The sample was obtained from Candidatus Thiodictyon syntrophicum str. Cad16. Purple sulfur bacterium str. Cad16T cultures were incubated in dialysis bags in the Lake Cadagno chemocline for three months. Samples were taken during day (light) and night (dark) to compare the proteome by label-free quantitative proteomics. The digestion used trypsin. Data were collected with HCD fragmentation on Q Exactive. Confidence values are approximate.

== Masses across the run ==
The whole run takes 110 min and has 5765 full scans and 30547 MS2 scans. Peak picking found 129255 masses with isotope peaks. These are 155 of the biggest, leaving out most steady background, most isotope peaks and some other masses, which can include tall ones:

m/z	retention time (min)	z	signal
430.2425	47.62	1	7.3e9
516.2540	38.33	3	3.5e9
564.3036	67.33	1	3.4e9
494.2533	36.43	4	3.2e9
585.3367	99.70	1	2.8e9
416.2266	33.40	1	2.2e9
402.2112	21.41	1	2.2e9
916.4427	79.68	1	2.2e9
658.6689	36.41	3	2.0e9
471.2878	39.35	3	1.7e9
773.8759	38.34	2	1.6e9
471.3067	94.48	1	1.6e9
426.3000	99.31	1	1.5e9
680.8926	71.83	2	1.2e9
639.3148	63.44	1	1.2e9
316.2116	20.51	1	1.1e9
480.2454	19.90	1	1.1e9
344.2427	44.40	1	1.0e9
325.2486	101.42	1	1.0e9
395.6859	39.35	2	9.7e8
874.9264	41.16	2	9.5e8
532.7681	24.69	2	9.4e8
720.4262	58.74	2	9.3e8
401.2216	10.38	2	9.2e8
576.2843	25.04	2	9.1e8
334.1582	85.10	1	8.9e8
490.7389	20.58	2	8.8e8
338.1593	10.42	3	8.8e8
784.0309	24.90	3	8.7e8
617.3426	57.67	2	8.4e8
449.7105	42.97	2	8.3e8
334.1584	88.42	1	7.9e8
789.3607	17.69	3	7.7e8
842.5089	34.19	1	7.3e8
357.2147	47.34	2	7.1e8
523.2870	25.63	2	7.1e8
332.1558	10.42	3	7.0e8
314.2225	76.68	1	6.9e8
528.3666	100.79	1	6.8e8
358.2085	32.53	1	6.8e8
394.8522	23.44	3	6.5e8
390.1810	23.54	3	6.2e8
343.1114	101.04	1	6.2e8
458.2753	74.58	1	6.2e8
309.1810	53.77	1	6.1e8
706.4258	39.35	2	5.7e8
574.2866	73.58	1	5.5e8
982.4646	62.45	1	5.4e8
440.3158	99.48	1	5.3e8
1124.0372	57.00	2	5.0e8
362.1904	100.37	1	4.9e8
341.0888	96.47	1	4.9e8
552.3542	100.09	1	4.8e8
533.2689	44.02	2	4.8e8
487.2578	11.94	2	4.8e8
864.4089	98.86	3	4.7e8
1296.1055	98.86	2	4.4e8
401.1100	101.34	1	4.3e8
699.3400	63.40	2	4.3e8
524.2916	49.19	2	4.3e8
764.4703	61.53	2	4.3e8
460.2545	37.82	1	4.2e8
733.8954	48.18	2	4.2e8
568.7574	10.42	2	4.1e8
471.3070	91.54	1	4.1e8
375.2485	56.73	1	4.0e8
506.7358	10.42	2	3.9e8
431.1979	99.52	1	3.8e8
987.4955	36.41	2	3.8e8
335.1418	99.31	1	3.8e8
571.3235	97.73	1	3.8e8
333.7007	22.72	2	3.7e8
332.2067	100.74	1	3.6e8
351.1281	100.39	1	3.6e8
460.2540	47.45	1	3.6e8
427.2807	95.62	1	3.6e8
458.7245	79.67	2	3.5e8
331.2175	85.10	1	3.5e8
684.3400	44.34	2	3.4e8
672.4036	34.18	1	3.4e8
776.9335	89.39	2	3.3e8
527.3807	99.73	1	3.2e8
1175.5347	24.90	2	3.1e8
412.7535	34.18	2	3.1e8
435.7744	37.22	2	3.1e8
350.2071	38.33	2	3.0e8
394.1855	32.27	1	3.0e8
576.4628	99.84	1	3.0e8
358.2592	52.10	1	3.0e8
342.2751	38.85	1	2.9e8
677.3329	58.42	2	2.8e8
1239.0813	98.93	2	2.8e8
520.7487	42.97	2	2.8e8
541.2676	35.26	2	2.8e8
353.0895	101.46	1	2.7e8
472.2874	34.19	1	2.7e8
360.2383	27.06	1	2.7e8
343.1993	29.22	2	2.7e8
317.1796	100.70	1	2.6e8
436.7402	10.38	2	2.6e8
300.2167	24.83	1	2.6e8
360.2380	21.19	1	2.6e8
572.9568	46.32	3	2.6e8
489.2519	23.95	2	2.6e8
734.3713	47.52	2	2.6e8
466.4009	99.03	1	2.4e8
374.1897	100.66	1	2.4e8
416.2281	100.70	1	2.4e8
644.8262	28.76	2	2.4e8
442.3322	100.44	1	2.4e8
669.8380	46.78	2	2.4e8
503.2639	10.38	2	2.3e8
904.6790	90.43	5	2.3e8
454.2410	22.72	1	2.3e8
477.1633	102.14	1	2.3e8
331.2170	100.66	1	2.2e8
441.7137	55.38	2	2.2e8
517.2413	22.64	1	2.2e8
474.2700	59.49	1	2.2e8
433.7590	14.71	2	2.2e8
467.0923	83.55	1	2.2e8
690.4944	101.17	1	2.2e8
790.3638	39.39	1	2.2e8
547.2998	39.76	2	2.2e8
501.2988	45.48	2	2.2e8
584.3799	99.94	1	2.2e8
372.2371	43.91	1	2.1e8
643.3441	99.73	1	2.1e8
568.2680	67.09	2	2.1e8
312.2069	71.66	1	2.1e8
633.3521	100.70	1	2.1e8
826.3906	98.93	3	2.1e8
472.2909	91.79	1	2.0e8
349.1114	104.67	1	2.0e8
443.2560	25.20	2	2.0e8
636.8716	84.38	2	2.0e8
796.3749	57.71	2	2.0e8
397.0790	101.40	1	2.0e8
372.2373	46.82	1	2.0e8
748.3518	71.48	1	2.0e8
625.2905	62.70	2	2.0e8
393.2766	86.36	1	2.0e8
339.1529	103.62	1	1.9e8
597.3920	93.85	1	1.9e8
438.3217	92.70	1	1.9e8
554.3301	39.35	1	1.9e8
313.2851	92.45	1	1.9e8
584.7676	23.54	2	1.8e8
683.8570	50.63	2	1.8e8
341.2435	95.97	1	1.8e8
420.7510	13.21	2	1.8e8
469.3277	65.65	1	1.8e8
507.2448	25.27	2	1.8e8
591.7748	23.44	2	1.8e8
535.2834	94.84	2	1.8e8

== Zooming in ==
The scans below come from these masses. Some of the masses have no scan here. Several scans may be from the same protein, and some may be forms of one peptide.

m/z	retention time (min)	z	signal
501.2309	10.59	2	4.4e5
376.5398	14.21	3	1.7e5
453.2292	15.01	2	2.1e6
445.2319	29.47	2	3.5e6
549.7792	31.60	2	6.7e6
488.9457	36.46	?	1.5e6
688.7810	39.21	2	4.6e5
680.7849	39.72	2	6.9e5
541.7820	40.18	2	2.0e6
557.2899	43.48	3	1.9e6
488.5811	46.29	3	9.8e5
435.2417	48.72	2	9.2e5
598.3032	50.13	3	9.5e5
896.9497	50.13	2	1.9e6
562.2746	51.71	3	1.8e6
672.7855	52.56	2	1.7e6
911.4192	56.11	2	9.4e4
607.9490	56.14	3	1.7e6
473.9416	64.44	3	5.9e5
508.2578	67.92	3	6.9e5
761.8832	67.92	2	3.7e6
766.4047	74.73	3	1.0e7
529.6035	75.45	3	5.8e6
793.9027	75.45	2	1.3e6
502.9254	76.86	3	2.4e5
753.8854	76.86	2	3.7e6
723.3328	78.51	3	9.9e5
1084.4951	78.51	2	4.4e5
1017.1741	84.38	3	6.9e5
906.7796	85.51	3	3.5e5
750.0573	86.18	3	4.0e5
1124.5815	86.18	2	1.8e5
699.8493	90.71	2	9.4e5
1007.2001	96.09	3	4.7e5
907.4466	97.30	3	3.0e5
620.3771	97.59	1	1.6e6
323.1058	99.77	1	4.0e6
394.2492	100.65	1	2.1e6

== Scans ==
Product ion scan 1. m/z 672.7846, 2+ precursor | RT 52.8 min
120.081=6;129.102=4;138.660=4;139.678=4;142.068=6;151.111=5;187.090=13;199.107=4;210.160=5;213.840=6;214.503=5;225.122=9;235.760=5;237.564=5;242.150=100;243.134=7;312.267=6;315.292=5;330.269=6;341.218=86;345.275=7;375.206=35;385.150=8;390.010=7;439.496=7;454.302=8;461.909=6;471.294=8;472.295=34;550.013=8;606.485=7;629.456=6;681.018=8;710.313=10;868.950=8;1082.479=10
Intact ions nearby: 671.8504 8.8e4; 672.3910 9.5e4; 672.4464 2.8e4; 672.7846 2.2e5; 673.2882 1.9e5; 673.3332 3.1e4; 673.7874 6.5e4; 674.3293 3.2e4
Fragment ions: 129.102 is y(1)-H2O | 375.206 is y(3) | 710.313 is y(6) | 1082.479 is y(10)
Leading candidate: MMSGVEGYDPMK
Confidence: high, 90%

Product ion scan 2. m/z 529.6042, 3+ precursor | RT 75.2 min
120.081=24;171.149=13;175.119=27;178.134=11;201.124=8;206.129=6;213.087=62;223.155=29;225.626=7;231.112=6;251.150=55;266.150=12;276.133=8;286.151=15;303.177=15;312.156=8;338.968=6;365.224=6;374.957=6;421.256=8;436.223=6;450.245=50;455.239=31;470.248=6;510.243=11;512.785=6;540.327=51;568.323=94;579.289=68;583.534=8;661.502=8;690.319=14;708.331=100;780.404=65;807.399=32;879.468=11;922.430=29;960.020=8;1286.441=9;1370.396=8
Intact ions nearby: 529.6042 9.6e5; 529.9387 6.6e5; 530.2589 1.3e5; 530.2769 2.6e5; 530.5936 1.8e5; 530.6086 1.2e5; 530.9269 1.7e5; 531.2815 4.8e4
Fragment ions: 120.081 is immonium F | 175.119 is y(1) | 213.087 is int. PD | 223.155 is a(2) | 225.626 is y(3)++ | 251.150 is b(2) | 276.133 is int. FQ | 286.151 is y(2)-NH3 | 303.177 is y(2) | 312.156 is int. PDV | 450.245 is y(3) | 455.239 is b(4) | 510.243 is y(8)++ | 540.327 is a(5) | 568.323 is b(5) | 579.289 is y(4) | 690.319 is y(5)-H2O | 708.331 is y(5) | 780.404 is b(7) | 807.399 is y(6) | 879.468 is b(8) | 922.430 is y(7)
Leading candidate: HLFGLPDVEEFQR
Confidence: very high, 99%

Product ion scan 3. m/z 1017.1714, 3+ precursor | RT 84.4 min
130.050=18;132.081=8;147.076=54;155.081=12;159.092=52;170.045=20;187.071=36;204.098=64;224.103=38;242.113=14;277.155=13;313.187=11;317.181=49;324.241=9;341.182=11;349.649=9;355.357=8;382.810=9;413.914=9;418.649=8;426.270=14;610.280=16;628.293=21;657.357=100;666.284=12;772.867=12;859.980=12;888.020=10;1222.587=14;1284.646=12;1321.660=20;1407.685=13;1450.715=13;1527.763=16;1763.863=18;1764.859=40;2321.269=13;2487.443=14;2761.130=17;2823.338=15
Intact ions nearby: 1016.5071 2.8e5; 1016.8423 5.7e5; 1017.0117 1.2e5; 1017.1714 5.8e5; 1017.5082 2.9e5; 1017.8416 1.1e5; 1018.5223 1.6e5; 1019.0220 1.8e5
Fragment ions: no assignments
Leading candidate: unidentified

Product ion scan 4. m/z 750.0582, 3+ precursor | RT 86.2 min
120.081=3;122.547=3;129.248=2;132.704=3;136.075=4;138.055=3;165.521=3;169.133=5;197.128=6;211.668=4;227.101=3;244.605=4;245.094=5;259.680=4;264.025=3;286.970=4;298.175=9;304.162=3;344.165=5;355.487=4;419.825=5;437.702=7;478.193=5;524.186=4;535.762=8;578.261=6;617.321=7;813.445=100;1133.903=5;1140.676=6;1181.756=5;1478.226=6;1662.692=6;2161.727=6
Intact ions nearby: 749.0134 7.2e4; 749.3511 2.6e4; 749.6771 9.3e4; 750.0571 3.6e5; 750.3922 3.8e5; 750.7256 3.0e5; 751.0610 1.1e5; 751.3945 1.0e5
Fragment ions: 136.075 is immonium Y | 169.133 is int. PV-CO | 197.128 is int. PV | 245.094 is int. PM(+15.99) | 304.162 is y(2) | 344.165 is int. PM(+15.99)V | 578.261 is b(5) | 617.321 is y(5) | 813.445 is y(7) | 1140.676 is y(10)
Leading candidate: YAPM(+15.99)VSDQVTLTIPVEAIRE
Confidence: high, 90%

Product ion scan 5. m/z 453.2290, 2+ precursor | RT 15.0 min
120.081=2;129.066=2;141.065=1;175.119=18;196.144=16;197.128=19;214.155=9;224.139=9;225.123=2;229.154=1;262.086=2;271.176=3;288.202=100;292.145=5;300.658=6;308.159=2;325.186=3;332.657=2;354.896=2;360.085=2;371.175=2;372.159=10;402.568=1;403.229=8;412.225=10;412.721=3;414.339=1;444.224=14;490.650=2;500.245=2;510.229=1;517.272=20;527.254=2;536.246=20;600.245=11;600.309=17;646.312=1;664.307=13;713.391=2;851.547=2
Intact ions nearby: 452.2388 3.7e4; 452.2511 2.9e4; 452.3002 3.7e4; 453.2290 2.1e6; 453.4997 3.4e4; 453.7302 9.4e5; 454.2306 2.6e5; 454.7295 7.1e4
Fragment ions: 175.119 is y(1) | 214.155 is a(2) | 224.139 is b(2)-H2O | 225.123 is b(2)-NH3 | 262.086 is int. M(+15.99)N | 271.176 is y(2)-NH3 | 288.202 is y(2) | 300.658 is y(5)-CH4SO++ | 325.186 is b(3)-CH4SO | 332.657 is y(5)++ | 371.175 is b(3)-H2O | 372.159 is b(3)-NH3 | 403.229 is y(3) | 444.224 is precursor-H2O++ | 500.245 is y(4)-NH3 | 517.272 is y(4) | 600.245 is b(5)-H2O | 600.309 is y(5)-CH4SO | 664.307 is y(5) | 713.391 is y(6)-CH4SO
Leading candidate: QLM(+15.99)NDIR
Confidence: very high, 99%

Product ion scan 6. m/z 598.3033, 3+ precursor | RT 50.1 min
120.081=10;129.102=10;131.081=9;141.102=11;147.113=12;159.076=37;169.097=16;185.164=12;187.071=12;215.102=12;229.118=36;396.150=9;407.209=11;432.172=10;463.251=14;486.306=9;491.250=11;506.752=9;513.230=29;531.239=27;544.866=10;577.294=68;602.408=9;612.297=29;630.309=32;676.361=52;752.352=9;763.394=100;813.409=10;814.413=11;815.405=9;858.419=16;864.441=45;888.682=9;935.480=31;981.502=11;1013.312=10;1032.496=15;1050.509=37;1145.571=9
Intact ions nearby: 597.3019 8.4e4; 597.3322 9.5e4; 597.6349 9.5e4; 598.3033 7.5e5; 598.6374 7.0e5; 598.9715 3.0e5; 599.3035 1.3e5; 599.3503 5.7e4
Fragment ions: 129.102 is y(1)-H2O | 131.081 is a(2) | 147.113 is y(1) | 159.076 is b(2) | 187.071 is int. AD | 215.102 is int. DV | 229.118 is int. ID | 432.172 is b(5) | 463.251 is y(5) | 513.230 is b(6)-H2O | 531.239 is b(6) | 577.294 is y(6) | 612.297 is b(7)-H2O | 630.309 is b(7) | 676.361 is y(7) | 763.394 is y(8) | 858.419 is b(9) | 864.441 is y(9) | 935.480 is y(10) | 1032.496 is y(11)-H2O | 1050.509 is y(11) | 1145.571 is y(12)-H2O
Leading candidate: TGSADVVIDATSVNTGSAK
Confidence: very high, 99%

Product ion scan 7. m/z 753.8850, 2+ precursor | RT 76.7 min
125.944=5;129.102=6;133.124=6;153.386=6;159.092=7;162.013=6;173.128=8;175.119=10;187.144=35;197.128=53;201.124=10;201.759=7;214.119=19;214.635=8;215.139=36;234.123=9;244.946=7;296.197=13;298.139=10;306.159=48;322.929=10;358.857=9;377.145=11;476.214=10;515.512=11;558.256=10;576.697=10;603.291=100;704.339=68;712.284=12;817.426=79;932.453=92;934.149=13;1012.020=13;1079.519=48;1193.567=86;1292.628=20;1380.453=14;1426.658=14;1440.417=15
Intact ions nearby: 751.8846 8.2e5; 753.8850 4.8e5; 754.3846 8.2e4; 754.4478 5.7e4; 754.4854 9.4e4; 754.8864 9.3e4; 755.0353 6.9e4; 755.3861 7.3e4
Fragment ions: 173.128 is int. TV-CO | 175.119 is y(1) | 187.144 is a(2) | 197.128 is b(2)-H2O | 201.124 is int. TV | 214.119 is int. VN | 215.139 is b(2) | 296.197 is b(3)-H2O | 298.139 is int. PAE | 306.159 is y(2) | 377.145 is int. NFD | 476.214 is int. VNFD | 603.291 is y(5) | 704.339 is y(6) | 817.426 is y(7) | 932.453 is y(8) | 1079.519 is y(9) | 1193.567 is y(10) | 1292.628 is y(11)
Leading candidate: ITVNFDLTPAEMR
Confidence: very high, 99%

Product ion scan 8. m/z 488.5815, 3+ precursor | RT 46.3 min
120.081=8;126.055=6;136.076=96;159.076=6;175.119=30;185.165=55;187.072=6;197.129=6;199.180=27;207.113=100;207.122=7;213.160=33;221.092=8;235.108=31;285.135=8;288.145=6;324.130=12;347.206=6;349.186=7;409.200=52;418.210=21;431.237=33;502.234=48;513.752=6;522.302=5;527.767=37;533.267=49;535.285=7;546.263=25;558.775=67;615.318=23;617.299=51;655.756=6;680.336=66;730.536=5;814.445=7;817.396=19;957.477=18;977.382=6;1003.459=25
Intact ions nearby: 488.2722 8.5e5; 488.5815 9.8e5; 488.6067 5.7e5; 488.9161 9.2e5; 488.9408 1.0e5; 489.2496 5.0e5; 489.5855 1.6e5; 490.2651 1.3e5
Fragment ions: 120.081 is immonium F | 136.076 is immonium Y | 159.076 is int. GE-CO | 175.119 is y(1) | 187.072 is int. GE | 207.113 is a(2) | 235.108 is b(2) | 285.135 is int. HF | 324.130 is int. GEH | 347.206 is y(3) | 409.200 is y(7)++ | 502.234 is y(9)++ | 533.267 is y(5) | 558.775 is y(10)++ | 615.318 is y(11)++ | 680.336 is y(6) | 817.396 is y(7) | 1003.459 is y(9)
Leading candidate: AYILGEHFGEATR
Confidence: very high, 99%
Likely co-fragmented peptide: VIVPPPGSVADANAR (3+), giving 213.160 is b(2) | 431.237 is y(4) | 546.263 is y(5) | 617.299 is y(6) | 957.477 is y(10)

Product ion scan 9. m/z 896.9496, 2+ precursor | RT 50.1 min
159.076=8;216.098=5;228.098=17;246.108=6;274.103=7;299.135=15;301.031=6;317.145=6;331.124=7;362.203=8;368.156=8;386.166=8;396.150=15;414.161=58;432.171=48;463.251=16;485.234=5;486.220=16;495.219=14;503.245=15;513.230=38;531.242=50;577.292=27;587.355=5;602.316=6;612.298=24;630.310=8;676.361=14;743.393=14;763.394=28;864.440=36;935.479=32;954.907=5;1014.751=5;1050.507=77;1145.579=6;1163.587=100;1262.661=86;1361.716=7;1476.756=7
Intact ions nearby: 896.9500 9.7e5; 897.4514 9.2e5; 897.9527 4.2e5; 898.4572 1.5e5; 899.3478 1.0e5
The same neutral mass as scan 6, in a different charge state and at about the same time. Shared peaks include scan 6's b(7), y(5), y(6), y(7), y(8), y(9), y(10) and y(11).
Fragment ions: 159.076 is b(2) | 216.098 is int. NT | 228.098 is b(3)-H2O | 246.108 is b(3) | 274.103 is int. SAD | 299.135 is b(4)-H2O | 317.145 is b(4) | 331.124 is int. GSAD | 362.203 is y(4) | 414.161 is b(5)-H2O | 432.171 is b(5) | 463.251 is y(5) | 503.245 is a(6) | 513.230 is b(6)-H2O | 531.242 is b(6) | 577.292 is y(6) | 602.316 is a(7) | 612.298 is b(7)-H2O | 630.310 is b(7) | 676.361 is y(7) | 743.393 is b(8) | 763.394 is y(8) | 864.440 is y(9) | 935.479 is y(10) | 1050.507 is y(11) | 1145.579 is y(12)-H2O | 1163.587 is y(12) | 1262.661 is y(13) | 1361.716 is y(14) | 1476.756 is y(15)
Leading candidate: TGSADVVIDATSVNTGSAK
Confidence: very high, 99%

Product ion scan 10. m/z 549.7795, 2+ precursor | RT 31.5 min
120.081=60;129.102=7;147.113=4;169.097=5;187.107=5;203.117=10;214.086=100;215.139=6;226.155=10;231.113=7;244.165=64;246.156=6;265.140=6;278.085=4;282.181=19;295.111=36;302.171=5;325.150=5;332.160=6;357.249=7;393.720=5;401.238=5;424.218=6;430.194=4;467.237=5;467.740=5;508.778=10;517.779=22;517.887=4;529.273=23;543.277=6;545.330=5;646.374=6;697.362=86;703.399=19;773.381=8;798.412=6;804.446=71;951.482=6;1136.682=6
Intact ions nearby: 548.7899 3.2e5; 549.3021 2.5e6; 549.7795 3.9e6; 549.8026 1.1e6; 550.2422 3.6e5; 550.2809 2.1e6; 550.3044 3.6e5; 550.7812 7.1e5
Fragment ions: 120.081 is immonium F | 129.102 is y(1)-H2O | 147.113 is y(1) | 226.155 is y(2)-H2O | 231.113 is b(2)-CH4SO | 244.165 is y(2) | 295.111 is b(2) | 302.171 is int. TSL | 332.160 is b(3)-CH4SO | 357.249 is y(3) | 393.720 is y(8)-H2O++ | 467.237 is y(9)-H2O++ | 467.740 is y(9)-H2O++ iso1 | 517.779 is precursor-CH4SO++ | 545.330 is y(5) | 646.374 is y(6) | 703.399 is y(7) | 804.446 is y(8) | 951.482 is y(9)
Leading candidate: FM(+15.99)TGTTSLPK
Confidence: very high, 99%
Likely co-fragmented peptide: VSLTPAPGEAR (2+), giving 187.107 is b(2) | 246.156 is y(2) | 401.238 is b(4) | 529.273 is y(5) | 697.362 is y(7) | 798.412 is y(8)

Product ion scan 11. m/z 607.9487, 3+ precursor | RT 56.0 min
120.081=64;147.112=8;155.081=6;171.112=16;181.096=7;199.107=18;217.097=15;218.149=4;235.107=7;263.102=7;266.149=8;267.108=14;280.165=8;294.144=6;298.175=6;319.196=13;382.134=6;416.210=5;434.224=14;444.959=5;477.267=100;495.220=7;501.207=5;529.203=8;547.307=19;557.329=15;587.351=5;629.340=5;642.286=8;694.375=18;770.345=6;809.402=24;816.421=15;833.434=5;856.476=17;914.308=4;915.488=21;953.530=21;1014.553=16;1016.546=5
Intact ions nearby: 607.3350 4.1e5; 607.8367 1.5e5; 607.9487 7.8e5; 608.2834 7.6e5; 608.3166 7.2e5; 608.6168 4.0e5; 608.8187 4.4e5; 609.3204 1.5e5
Fragment ions: 120.081 is immonium F | 147.112 is y(1) | 218.149 is y(2) | 235.107 is a(2) | 263.102 is b(2) | 319.196 is y(3) | 382.134 is int. DEH | 416.210 is y(4)-H2O | 434.224 is y(4) | 495.220 is int. DEHI | 501.207 is a(4) | 529.203 is b(4) | 547.307 is y(5) | 642.286 is b(5) | 694.375 is y(6) | 770.345 is b(6) | 809.402 is y(7)
Leading candidate: FDEHIQNEDFLDTAK
Confidence: very high, 99%

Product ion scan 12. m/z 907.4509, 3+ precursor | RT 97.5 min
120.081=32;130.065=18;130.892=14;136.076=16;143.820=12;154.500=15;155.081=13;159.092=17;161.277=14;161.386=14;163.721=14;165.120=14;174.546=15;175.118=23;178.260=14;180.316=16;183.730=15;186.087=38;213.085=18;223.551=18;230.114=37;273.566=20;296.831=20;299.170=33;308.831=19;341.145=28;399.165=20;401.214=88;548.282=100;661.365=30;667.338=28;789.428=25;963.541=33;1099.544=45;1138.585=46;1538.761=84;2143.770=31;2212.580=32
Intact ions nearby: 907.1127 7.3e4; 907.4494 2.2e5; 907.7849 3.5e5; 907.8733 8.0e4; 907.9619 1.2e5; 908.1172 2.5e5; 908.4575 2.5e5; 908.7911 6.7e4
Fragment ions: 120.081 is immonium F | 136.076 is immonium Y | 159.092 is immonium W | 175.118 is y(1) | 186.087 is b(2) | 213.085 is int. PD | 299.170 is b(3) | 341.145 is int. PDQ | 399.165 is int. PDW | 401.214 is y(3) | 548.282 is y(4) | 661.365 is y(5) | 667.338 is b(7)-H2O | 789.428 is y(6) | 1538.761 is y(12)
Leading candidate: ANLVDATPDWVPDQVFYQIFPER
Confidence: high, 90%

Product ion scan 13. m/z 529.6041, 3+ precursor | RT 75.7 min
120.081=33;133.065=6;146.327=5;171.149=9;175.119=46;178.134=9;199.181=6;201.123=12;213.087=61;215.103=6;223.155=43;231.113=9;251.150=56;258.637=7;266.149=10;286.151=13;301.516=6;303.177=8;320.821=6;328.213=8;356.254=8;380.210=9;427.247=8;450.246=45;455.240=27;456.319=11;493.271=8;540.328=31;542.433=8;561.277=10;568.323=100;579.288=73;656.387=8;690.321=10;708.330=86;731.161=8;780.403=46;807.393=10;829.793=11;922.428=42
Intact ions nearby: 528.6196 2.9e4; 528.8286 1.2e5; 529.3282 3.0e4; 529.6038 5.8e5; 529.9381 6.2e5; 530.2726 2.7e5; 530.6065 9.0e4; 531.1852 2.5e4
Same precursor as scan 2. The peaks in common include that scan's b(7), y(1), y(2), y(3), y(4), y(5), y(6) and y(7).
Fragment ions: 120.081 is immonium F | 175.119 is y(1) | 213.087 is int. PD | 215.103 is int. DV | 223.155 is a(2) | 251.150 is b(2) | 286.151 is y(2)-NH3 | 303.177 is y(2) | 380.210 is b(3)-H2O | 427.247 is a(4) | 450.246 is y(3) | 455.240 is b(4) | 540.328 is a(5) | 561.277 is y(4)-H2O | 568.323 is b(5) | 579.288 is y(4) | 690.321 is y(5)-H2O | 708.330 is y(5) | 780.403 is b(7) | 807.393 is y(6) | 922.428 is y(7)
Leading candidate: HLFGLPDVEEFQR
Confidence: very high, 99%

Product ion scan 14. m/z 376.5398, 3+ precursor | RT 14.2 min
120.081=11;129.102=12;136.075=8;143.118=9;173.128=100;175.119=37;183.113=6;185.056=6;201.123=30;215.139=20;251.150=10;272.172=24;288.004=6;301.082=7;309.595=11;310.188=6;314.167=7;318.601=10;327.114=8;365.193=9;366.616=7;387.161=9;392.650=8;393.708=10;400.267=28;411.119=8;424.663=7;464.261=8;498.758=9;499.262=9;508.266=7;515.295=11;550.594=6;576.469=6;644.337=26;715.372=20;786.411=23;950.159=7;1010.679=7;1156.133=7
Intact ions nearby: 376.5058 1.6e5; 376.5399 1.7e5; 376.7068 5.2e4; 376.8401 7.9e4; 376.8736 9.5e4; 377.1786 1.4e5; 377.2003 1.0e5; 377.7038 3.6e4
Fragment ions: 175.119 is y(1) | 215.139 is a(2) | 272.172 is y(2) | 393.708 is y(7)++ | 400.267 is y(3) | 498.758 is y(9)-H2O++ | 499.262 is y(9)-H2O++ iso1 | 515.295 is y(4) | 644.337 is y(5) | 715.372 is y(6) | 786.411 is y(7)
Leading candidate: IEVAAEDKPR
Confidence: very high, 99%

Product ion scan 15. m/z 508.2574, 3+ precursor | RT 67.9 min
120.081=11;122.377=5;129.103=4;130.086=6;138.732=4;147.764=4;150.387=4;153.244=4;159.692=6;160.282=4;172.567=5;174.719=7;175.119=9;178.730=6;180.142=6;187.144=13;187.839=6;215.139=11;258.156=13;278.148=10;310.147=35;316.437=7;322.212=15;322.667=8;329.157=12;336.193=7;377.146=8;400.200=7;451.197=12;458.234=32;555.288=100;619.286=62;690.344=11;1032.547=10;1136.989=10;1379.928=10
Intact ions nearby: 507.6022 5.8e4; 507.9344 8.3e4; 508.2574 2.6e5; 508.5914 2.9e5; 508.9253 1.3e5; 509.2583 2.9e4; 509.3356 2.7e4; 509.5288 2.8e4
Relative to scan 7, the neutral mass is about 15.99 Da heavier. Recurring here: that scan's b(2) and y(1). Shifted by that mass: that scan's y(5) to 619.286.
Fragment ions: 120.081 is immonium F | 175.119 is y(1) | 187.144 is a(2) | 215.139 is b(2) | 258.156 is y(2)-CH4SO | 278.148 is y(5)-CH4SO++ | 310.147 is y(5)++ | 377.146 is int. NFD | 451.197 is y(3) | 458.234 is y(4)-CH4SO | 555.288 is y(5)-CH4SO | 619.286 is y(5) | 690.344 is b(6)
Leading candidate: ITVNFDLTPAEM(+15.99)R
Confidence: high, 90%

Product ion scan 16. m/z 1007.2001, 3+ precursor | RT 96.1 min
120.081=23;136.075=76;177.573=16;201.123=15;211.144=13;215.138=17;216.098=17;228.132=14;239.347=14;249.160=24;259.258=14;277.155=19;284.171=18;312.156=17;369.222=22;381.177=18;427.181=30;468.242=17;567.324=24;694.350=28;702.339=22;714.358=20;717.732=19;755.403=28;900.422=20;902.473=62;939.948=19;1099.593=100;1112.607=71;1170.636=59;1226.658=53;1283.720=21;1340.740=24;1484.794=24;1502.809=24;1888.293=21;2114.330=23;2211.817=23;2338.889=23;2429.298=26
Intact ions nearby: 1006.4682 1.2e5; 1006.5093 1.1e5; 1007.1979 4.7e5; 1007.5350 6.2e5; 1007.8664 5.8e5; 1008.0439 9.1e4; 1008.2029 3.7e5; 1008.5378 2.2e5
Fragment ions: 120.081 is immonium F | 136.075 is immonium Y | 201.123 is int. SL | 211.144 is int. PI | 216.098 is b(2) | 228.132 is int. LN | 249.160 is int. YL-CO | 277.155 is int. YL | 284.171 is y(2) | 312.156 is b(3)-NH3 | 427.181 is b(4)-NH3 | 567.324 is y(5) | 702.339 is b(6)-H2O | 755.403 is y(7) | 902.473 is y(8) | 1112.607 is y(10) | 1226.658 is y(11) | 1484.794 is y(13)-H2O | 1502.809 is y(13)
Leading candidate: QSLDYLQDLGVTALYLNPIFTSPSVHK
Confidence: high, 90%

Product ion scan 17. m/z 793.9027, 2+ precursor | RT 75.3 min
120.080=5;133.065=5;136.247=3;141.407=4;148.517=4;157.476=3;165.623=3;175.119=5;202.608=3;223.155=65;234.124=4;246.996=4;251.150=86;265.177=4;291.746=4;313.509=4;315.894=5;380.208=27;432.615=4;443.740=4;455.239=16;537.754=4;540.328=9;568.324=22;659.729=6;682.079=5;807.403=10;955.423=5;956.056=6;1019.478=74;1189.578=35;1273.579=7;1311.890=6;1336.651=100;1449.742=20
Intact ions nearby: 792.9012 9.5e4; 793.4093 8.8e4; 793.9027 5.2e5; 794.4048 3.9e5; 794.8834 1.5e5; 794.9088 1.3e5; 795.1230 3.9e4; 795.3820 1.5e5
The same neutral mass as scan 2, in a different charge state and at about the same time. Shared peaks include scan 2's b(2), b(4), b(5), y(1) and y(6).
Fragment ions: 120.080 is immonium F | 175.119 is y(1) | 223.155 is a(2) | 251.150 is b(2) | 380.208 is b(3)-H2O | 455.239 is b(4) | 540.328 is a(5) | 568.324 is b(5) | 807.403 is y(6) | 1019.478 is y(8) | 1189.578 is y(10) | 1336.651 is y(11) | 1449.742 is y(12)
Leading candidate: HLFGLPDVEEFQR
Confidence: very high, 99%

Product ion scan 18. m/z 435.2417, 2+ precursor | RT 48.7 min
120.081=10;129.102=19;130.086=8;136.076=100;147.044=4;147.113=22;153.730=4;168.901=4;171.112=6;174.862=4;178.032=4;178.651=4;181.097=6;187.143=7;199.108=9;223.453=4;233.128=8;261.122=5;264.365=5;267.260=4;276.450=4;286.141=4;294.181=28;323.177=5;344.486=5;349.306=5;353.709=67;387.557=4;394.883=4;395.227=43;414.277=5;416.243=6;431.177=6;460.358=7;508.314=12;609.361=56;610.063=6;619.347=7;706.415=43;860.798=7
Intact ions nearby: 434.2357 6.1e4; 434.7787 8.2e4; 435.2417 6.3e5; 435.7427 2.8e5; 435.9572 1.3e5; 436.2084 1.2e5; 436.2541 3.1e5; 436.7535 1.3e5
Fragment ions: 120.081 is immonium F | 129.102 is y(1)-H2O | 130.086 is y(1)-NH3 | 136.076 is immonium Y | 147.113 is y(1) | 171.112 is int. PT-CO | 181.097 is int. PT-H2O | 199.108 is int. PT | 233.128 is a(2) | 261.122 is b(2) | 294.181 is y(2) | 353.709 is y(6)++ | 395.227 is y(3) | 508.314 is y(4) | 609.361 is y(5) | 706.415 is y(6)
Leading candidate: YPTITFK
Confidence: very high, 99%

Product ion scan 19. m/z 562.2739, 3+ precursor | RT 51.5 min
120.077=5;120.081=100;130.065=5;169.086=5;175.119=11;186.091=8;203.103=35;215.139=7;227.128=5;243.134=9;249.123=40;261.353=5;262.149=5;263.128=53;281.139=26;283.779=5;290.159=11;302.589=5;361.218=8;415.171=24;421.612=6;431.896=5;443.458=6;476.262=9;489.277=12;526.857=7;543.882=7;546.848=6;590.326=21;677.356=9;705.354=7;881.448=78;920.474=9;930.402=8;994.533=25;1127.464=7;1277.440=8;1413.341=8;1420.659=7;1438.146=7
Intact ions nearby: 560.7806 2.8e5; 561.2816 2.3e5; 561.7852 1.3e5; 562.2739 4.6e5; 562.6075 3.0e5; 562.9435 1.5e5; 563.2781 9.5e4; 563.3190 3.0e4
Fragment ions: 120.081 is immonium F | 175.119 is y(1) | 249.123 is a(2) | 262.149 is y(2) | 361.218 is y(3) | 415.171 is int. YNH | 489.277 is y(4) | 590.326 is y(5) | 677.356 is y(6) | 881.448 is y(8) | 994.533 is y(9)
Leading candidate: FEYNHLGFSTQVSR
Confidence: very high, 99%

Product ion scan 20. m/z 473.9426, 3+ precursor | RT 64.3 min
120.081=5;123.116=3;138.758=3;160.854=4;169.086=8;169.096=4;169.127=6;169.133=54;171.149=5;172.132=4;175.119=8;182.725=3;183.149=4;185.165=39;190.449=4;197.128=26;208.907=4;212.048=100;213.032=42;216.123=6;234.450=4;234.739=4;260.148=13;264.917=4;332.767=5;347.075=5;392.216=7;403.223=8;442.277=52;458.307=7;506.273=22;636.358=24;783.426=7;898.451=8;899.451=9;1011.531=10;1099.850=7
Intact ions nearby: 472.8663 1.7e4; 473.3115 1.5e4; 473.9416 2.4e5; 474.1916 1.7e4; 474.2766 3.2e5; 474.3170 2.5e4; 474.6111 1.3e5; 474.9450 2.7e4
Fragment ions: 120.081 is immonium F | 175.119 is y(1) | 185.165 is a(2) | 392.216 is y(7)++ | 403.223 is y(11)+++ | 442.277 is y(4) | 506.273 is y(9)++ | 636.358 is y(6) | 783.426 is y(7) | 898.451 is y(8) | 899.451 is y(8) iso1 | 1011.531 is y(9)
Leading candidate: VLPVLDFGHPAVR
Confidence: very high, 98%

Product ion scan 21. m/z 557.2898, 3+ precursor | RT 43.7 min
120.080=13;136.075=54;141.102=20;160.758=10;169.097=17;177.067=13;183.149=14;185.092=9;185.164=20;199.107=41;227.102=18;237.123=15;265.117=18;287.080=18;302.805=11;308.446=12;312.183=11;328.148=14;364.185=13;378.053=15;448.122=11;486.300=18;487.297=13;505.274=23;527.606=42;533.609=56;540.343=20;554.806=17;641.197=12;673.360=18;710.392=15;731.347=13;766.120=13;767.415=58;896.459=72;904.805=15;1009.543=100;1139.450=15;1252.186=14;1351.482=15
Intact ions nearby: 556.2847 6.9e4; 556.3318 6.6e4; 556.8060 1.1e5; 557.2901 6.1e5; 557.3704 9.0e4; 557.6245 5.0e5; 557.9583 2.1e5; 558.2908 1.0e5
Fragment ions: 136.075 is immonium Y | 141.102 is a(2) | 169.097 is b(2) | 199.107 is int. PE-CO | 227.102 is int. PE | 237.123 is int. TY-CO | 265.117 is int. TY | 312.183 is y(5)++ | 328.148 is int. PET | 364.185 is int. TYV | 486.300 is y(4) | 505.274 is y(9)++ | 533.609 is y(14)+++ | 554.806 is y(10)++ | 710.392 is y(6) | 767.415 is y(7) | 896.459 is y(8) | 1009.543 is y(9)
Leading candidate: APETYVIEGSHTLPR
Confidence: very high, 99%

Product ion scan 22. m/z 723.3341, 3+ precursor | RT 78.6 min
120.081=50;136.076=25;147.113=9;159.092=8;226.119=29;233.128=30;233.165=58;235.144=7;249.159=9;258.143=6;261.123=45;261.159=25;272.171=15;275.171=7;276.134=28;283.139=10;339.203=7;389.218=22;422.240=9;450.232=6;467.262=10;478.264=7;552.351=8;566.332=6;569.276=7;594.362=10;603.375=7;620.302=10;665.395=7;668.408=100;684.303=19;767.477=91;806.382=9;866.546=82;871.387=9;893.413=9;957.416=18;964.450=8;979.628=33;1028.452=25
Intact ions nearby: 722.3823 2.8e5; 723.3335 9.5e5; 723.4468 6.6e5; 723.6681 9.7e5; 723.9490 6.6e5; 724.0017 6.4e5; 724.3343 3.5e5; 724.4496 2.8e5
Fragment ions: 120.081 is immonium F | 136.076 is immonium Y | 147.113 is y(1) | 159.092 is immonium W | 233.165 is a(2) | 258.143 is y(2)-NH3 | 261.159 is b(2) | 275.171 is y(2) | 389.218 is b(3) | 422.240 is y(3) | 569.276 is y(4) | 620.302 is y(5)-CH4SO | 684.303 is y(5) | 806.382 is y(6)-CH4SO | 893.413 is y(7)-CH4SO | 957.416 is y(7) | 964.450 is y(8)-CH4SO | 1028.452 is y(8)
Leading candidate: LFQPYVSGTM(+15.99)ASWDM(+15.99)FQK
Confidence: very high, 99%
Likely co-fragmented peptide: IAGPQLVVPVSIPR (2+), giving 272.171 is y(2) | 339.203 is b(4) | 467.262 is b(5) | 668.408 is y(6) | 767.477 is y(7) | 866.546 is y(8) | 979.628 is y(9)

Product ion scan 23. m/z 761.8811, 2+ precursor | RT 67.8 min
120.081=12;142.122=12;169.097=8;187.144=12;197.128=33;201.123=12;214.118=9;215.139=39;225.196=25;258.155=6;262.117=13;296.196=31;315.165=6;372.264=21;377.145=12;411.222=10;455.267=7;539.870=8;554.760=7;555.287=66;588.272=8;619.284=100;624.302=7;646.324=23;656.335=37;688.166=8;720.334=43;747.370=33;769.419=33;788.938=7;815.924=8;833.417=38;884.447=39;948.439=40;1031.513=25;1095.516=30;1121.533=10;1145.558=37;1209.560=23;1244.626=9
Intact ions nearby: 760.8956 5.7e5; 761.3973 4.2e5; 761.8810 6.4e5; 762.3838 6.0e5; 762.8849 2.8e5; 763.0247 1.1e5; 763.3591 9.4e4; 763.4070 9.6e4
Relative to scan 7, this peptide measures about 15.99 Da heavier. Recurring here: that scan's b(2). Moved by the same mass: scan 7's y(5) to 619.284, y(6) to 720.334, y(7) to 833.417, y(8) to 948.439, y(9) to 1095.516.
Fragment ions: 120.081 is immonium F | 169.097 is int. PA | 187.144 is a(2) | 197.128 is b(2)-H2O | 201.123 is int. TV | 214.118 is int. VN | 215.139 is b(2) | 258.155 is y(2)-CH4SO | 262.117 is int. NF | 296.196 is b(3)-H2O | 315.165 is int. TVN | 377.145 is int. NFD | 411.222 is b(4)-NH3 | 555.287 is y(5)-CH4SO | 619.284 is y(5) | 656.335 is y(6)-CH4SO | 720.334 is y(6) | 769.419 is y(7)-CH4SO | 833.417 is y(7) | 884.447 is y(8)-CH4SO | 948.439 is y(8) | 1031.513 is y(9)-CH4SO | 1095.516 is y(9) | 1145.558 is y(10)-CH4SO | 1209.560 is y(10) | 1244.626 is y(11)-CH4SO
Leading candidate: ITVNFDLTPAEM(+15.99)R
Confidence: very high, 99%

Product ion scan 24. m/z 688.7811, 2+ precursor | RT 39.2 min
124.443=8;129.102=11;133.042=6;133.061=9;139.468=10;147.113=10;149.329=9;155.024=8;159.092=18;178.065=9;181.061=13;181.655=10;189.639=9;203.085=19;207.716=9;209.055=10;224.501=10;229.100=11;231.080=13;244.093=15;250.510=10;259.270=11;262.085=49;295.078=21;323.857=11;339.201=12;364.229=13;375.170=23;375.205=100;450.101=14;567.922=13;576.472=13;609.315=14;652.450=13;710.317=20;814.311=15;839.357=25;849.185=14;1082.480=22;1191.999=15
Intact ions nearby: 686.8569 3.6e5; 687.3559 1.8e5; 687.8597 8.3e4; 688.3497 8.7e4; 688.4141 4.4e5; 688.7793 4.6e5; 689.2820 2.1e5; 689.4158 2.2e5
Compared with scan 1, this peptide measures about 31.99 Da heavier. Recurring here: scan 1's y(3), y(6) and y(10).
Fragment ions: 129.102 is y(1)-H2O | 147.113 is y(1) | 231.080 is b(2)-CH4SO | 295.078 is b(2) | 375.205 is y(3) | 710.317 is y(6) | 839.357 is y(7) | 1082.480 is y(10)
Leading candidate: M(+15.99)M(+15.99)SGVEGYDPMK
Confidence: high, 90%

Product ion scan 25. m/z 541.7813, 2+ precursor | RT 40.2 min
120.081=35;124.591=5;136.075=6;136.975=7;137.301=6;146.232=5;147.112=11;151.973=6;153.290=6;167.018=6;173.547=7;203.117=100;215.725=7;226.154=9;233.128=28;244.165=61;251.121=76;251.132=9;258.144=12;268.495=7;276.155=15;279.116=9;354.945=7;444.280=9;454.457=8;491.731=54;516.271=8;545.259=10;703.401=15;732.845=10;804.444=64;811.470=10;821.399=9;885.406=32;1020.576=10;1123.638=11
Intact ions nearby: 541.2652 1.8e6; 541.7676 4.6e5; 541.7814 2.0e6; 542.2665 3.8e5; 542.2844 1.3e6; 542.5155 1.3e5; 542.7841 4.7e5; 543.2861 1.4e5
Against scan 10, the neutral mass is about 16.00 Da lighter. The peaks in common include that scan's y(1), y(2), y(7) and y(8). Shifted by that mass: that scan's b(2) to 279.116.
Fragment ions: 120.081 is immonium F | 147.112 is y(1) | 226.154 is y(2)-H2O | 244.165 is y(2) | 251.121 is a(2) | 279.116 is b(2) | 444.280 is y(4) | 703.401 is y(7) | 804.444 is y(8)
Leading candidate: FMTGTTSLPK
Confidence: very high, 99%

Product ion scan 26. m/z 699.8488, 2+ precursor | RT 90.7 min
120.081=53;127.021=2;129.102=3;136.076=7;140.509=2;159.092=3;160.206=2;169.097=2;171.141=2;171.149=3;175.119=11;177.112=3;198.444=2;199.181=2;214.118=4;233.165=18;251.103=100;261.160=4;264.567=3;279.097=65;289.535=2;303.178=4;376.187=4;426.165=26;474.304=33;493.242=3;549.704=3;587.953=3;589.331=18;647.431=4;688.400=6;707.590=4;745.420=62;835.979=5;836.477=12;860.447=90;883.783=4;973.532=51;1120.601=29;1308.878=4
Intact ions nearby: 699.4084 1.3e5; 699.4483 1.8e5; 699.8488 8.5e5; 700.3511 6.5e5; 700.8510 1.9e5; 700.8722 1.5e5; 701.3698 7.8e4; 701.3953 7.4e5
Fragment ions: 120.081 is immonium F | 136.076 is immonium Y | 175.119 is y(1) | 233.165 is int. FL-CO | 251.103 is a(2) | 261.160 is int. FL | 279.097 is b(2) | 376.187 is int. FLD | 426.165 is b(3) | 474.304 is y(4) | 589.331 is y(5) | 688.400 is y(6) | 745.420 is y(7) | 860.447 is y(8) | 973.532 is y(9) | 1120.601 is y(10)
Leading candidate: DYFLDGVDSIVR
Confidence: very high, 99%

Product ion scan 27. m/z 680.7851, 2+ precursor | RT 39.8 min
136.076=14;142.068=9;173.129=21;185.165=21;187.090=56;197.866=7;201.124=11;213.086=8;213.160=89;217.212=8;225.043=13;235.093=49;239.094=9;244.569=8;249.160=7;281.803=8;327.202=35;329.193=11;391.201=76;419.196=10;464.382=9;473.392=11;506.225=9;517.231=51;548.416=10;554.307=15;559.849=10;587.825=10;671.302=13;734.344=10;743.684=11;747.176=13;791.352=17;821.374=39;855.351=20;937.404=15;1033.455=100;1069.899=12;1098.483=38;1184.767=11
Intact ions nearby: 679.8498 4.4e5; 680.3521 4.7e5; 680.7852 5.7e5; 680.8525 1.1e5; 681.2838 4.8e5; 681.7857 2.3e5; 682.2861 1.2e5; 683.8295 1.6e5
Fragment ions: 136.076 is immonium Y | 235.093 is a(2) | 327.202 is y(3)-CH4SO | 391.201 is y(3) | 506.225 is y(4) | 791.352 is y(7)-CH4SO | 855.351 is b(8) | 937.404 is y(8)-NH3 | 1098.483 is y(10)
Leading candidate: MMSGVEGYDPM(+15.99)K
Confidence: high, 90%

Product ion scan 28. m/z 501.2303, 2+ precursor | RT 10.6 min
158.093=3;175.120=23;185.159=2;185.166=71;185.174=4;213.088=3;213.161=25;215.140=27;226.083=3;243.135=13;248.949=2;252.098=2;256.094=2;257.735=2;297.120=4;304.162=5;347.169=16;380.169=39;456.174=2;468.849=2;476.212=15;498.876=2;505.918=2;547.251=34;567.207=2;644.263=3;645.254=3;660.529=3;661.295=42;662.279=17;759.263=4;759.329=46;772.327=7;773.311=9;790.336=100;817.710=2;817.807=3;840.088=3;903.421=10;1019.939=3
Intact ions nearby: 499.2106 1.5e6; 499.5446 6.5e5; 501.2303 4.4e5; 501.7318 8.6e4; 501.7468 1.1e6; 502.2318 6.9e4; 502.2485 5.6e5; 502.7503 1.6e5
Fragment ions: 158.093 is y(1)-NH3 | 175.120 is y(1) | 215.140 is a(2) | 243.135 is b(2) | 304.162 is y(2) | 380.169 is y(6)++ | 456.174 is int. EPDN | 547.251 is y(4) | 644.263 is y(5)-H2O | 645.254 is y(5)-NH3 | 662.279 is y(5) | 759.329 is y(6)
Leading candidate: LEPDNEER
Confidence: very high, 99%
Likely co-fragmented peptide: VIENAEGDR (2+), giving 213.161 is b(2) | 347.169 is y(3) | 476.212 is y(4) | 661.295 is y(6) | 790.336 is y(7) | 903.421 is y(8)

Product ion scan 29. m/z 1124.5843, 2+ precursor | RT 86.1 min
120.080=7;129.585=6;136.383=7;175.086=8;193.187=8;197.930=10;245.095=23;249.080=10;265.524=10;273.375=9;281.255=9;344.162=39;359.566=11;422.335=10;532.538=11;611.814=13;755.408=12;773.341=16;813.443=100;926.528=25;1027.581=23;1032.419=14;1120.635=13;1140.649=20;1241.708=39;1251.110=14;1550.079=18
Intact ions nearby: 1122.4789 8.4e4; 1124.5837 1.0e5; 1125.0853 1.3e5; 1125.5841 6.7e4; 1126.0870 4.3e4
Fragment ions: 245.095 is int. PM(+15.99) | 344.162 is int. PM(+15.99)V | 813.443 is y(7) | 926.528 is y(8) | 1027.581 is y(9) | 1140.649 is y(10) | 1241.708 is y(11)
Leading candidate: YAPM(+15.99)VSDQVTLTIPVEAIRE
Confidence: high, 90%

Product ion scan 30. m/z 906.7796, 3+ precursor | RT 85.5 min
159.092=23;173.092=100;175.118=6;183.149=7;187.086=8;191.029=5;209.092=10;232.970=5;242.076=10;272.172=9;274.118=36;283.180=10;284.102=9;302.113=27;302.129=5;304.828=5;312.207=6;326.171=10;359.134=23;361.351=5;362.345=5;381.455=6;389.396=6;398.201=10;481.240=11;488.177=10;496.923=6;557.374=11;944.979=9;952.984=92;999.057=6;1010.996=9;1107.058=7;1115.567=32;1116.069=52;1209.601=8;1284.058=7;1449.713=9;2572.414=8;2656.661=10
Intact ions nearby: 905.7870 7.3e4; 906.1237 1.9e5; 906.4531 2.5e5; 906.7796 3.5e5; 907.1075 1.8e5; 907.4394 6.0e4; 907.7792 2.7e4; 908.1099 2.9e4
Fragment ions: 159.092 is immonium W | 175.118 is y(1) | 274.118 is a(2) | 284.102 is b(2)-H2O | 302.113 is b(2) | 326.171 is int. PID | 359.134 is b(3) | 488.177 is b(4) | 557.374 is y(5) | 952.984 is y(17)++ | 1107.058 is y(20)-NH3++ | 1115.567 is y(20)++ | 1116.069 is y(20)++ iso1
Leading candidate: DWGEPIDPQRPNSEFYGGDLIGVR picked at isotope +1
Confidence: high, 90%

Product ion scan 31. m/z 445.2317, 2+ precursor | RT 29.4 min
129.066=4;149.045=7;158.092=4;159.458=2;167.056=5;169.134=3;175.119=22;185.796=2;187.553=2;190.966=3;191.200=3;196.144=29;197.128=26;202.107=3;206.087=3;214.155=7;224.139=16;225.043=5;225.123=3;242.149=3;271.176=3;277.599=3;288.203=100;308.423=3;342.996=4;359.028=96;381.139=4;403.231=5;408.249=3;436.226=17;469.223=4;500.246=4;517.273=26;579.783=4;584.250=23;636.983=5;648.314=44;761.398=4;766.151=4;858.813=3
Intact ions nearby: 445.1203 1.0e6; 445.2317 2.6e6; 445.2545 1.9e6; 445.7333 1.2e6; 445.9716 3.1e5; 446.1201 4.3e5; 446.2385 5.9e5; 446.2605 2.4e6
Compared with scan 5, the neutral mass is about 15.99 Da lighter. Recurring here: scan 5's y(1), y(2), y(3) and y(4). Shifted by that mass: scan 5's y(5) to 648.314.
Fragment ions: 158.092 is y(1)-NH3 | 175.119 is y(1) | 214.155 is a(2) | 224.139 is b(2)-H2O | 225.123 is b(2)-NH3 | 242.149 is b(2) | 271.176 is y(2)-NH3 | 288.203 is y(2) | 403.231 is y(3) | 436.226 is precursor-H2O++ | 469.223 is b(4)-H2O | 500.246 is y(4)-NH3 | 517.273 is y(4) | 584.250 is b(5)-H2O | 648.314 is y(5) | 761.398 is y(6)
Leading candidate: QLMNDIR
Confidence: very high, 99%

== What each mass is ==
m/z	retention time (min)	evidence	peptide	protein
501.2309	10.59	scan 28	LEPDNEER	Maltodextrin glucosidase (A0A2K8U5X6)
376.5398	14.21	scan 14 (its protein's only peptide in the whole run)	IEVAAEDKPR	FlgD/Vpr Ig-like domain-containing protein (A0A2K8UK58) (rests on one peptide)
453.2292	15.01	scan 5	QLM(+15.99)NDIR	Uncharacterized protein (A0A2K8UEK3)
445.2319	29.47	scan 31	QLMNDIR	Uncharacterized protein (A0A2K8UEK3)
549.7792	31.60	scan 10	FM(+15.99)TGTTSLPK	Uncharacterized protein (A0A2K8UEK3)
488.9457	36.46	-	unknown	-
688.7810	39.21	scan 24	M(+15.99)M(+15.99)SGVEGYDPMK	Uncharacterized protein (A0A2K8UEK3)
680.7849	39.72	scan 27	MMSGVEGYDPM(+15.99)K	Uncharacterized protein (A0A2K8UEK3)
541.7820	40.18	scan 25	FMTGTTSLPK	Uncharacterized protein (A0A2K8UEK3)
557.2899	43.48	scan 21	APETYVIEGSHTLPR	Polyisoprenoid-binding protein (A0A2K8UB36)
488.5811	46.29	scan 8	AYILGEHFGEATR	Maltodextrin glucosidase (A0A2K8U5X6)
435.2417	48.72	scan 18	YPTITFK	Polyisoprenoid-binding protein (A0A2K8UB36)
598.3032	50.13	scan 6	TGSADVVIDATSVNTGSAK	Polyisoprenoid-binding protein (A0A2K8UB36)
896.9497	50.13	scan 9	TGSADVVIDATSVNTGSAK	Polyisoprenoid-binding protein (A0A2K8UB36)
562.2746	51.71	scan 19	FEYNHLGFSTQVSR	Polyisoprenoid-binding protein (A0A2K8UB36)
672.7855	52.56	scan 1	MMSGVEGYDPMK	Uncharacterized protein (A0A2K8UEK3)
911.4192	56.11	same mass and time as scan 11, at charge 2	FDEHIQNEDFLDTAK	Polyisoprenoid-binding protein (A0A2K8UB36)
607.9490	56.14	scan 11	FDEHIQNEDFLDTAK	Polyisoprenoid-binding protein (A0A2K8UB36)
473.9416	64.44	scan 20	VLPVLDFGHPAVR	Maltodextrin glucosidase (A0A2K8U5X6)
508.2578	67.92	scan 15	ITVNFDLTPAEM(+15.99)R	Uncharacterized protein (A0A2K8UEK3)
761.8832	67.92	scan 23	ITVNFDLTPAEM(+15.99)R	Uncharacterized protein (A0A2K8UEK3)
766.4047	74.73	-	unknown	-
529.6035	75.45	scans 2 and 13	HLFGLPDVEEFQR	Uncharacterized protein (A0A2K8UEK3)
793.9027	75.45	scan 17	HLFGLPDVEEFQR	Uncharacterized protein (A0A2K8UEK3)
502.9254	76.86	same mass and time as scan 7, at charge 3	ITVNFDLTPAEMR	Uncharacterized protein (A0A2K8UEK3)
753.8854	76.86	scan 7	ITVNFDLTPAEMR	Uncharacterized protein (A0A2K8UEK3)
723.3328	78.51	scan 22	LFQPYVSGTM(+15.99)ASWDM(+15.99)FQK	Uncharacterized protein (A0A2K8UEK3)
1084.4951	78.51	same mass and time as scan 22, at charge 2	LFQPYVSGTM(+15.99)ASWDM(+15.99)FQK	Uncharacterized protein (A0A2K8UEK3)
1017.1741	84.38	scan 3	unknown	-
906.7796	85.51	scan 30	DWGEPIDPQRPNSEFYGGDLIGVR picked at isotope +1	Maltodextrin glucosidase (A0A2K8U5X6)
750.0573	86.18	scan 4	YAPM(+15.99)VSDQVTLTIPVEAIRE	Polyisoprenoid-binding protein (A0A2K8UB36)
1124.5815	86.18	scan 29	YAPM(+15.99)VSDQVTLTIPVEAIRE	Polyisoprenoid-binding protein (A0A2K8UB36)
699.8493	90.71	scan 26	DYFLDGVDSIVR	Maltodextrin glucosidase (A0A2K8U5X6)
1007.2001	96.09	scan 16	QSLDYLQDLGVTALYLNPIFTSPSVHK	Maltodextrin glucosidase (A0A2K8U5X6)
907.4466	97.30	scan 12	ANLVDATPDWVPDQVFYQIFPER	Maltodextrin glucosidase (A0A2K8U5X6)
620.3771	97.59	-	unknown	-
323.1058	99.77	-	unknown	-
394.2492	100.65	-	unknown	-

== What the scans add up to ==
- Scans 1, 2, 5, 7, 10, 13, 15, 17, 22, 23, 24, 25, 27 and 31: 6 peptides of Uncharacterized protein (THSYN_25800, A0A2K8UEK3, Candidatus Thiodictyon). These scans cover residues 3-35 and 38-77 of its 89 residues.
- Scans 4, 6, 9, 11, 18, 19, 21 and 29: 6 peptides of Polyisoprenoid-binding protein (THSYN_17885, A0A2K8UB36, Candidatus Thiodictyon). These scans cover residues 20-48, 64-104 and 169-188 of its 188 residues.
- Scans 8, 12, 16, 20, 26, 28 and 30: 7 peptides of Maltodextrin glucosidase (THSYN_08350, A0A2K8U5X6, Candidatus Thiodictyon). These scans cover residues 44-51, 113-135, 162-212, 303-327 and 374-386 of its 624 residues.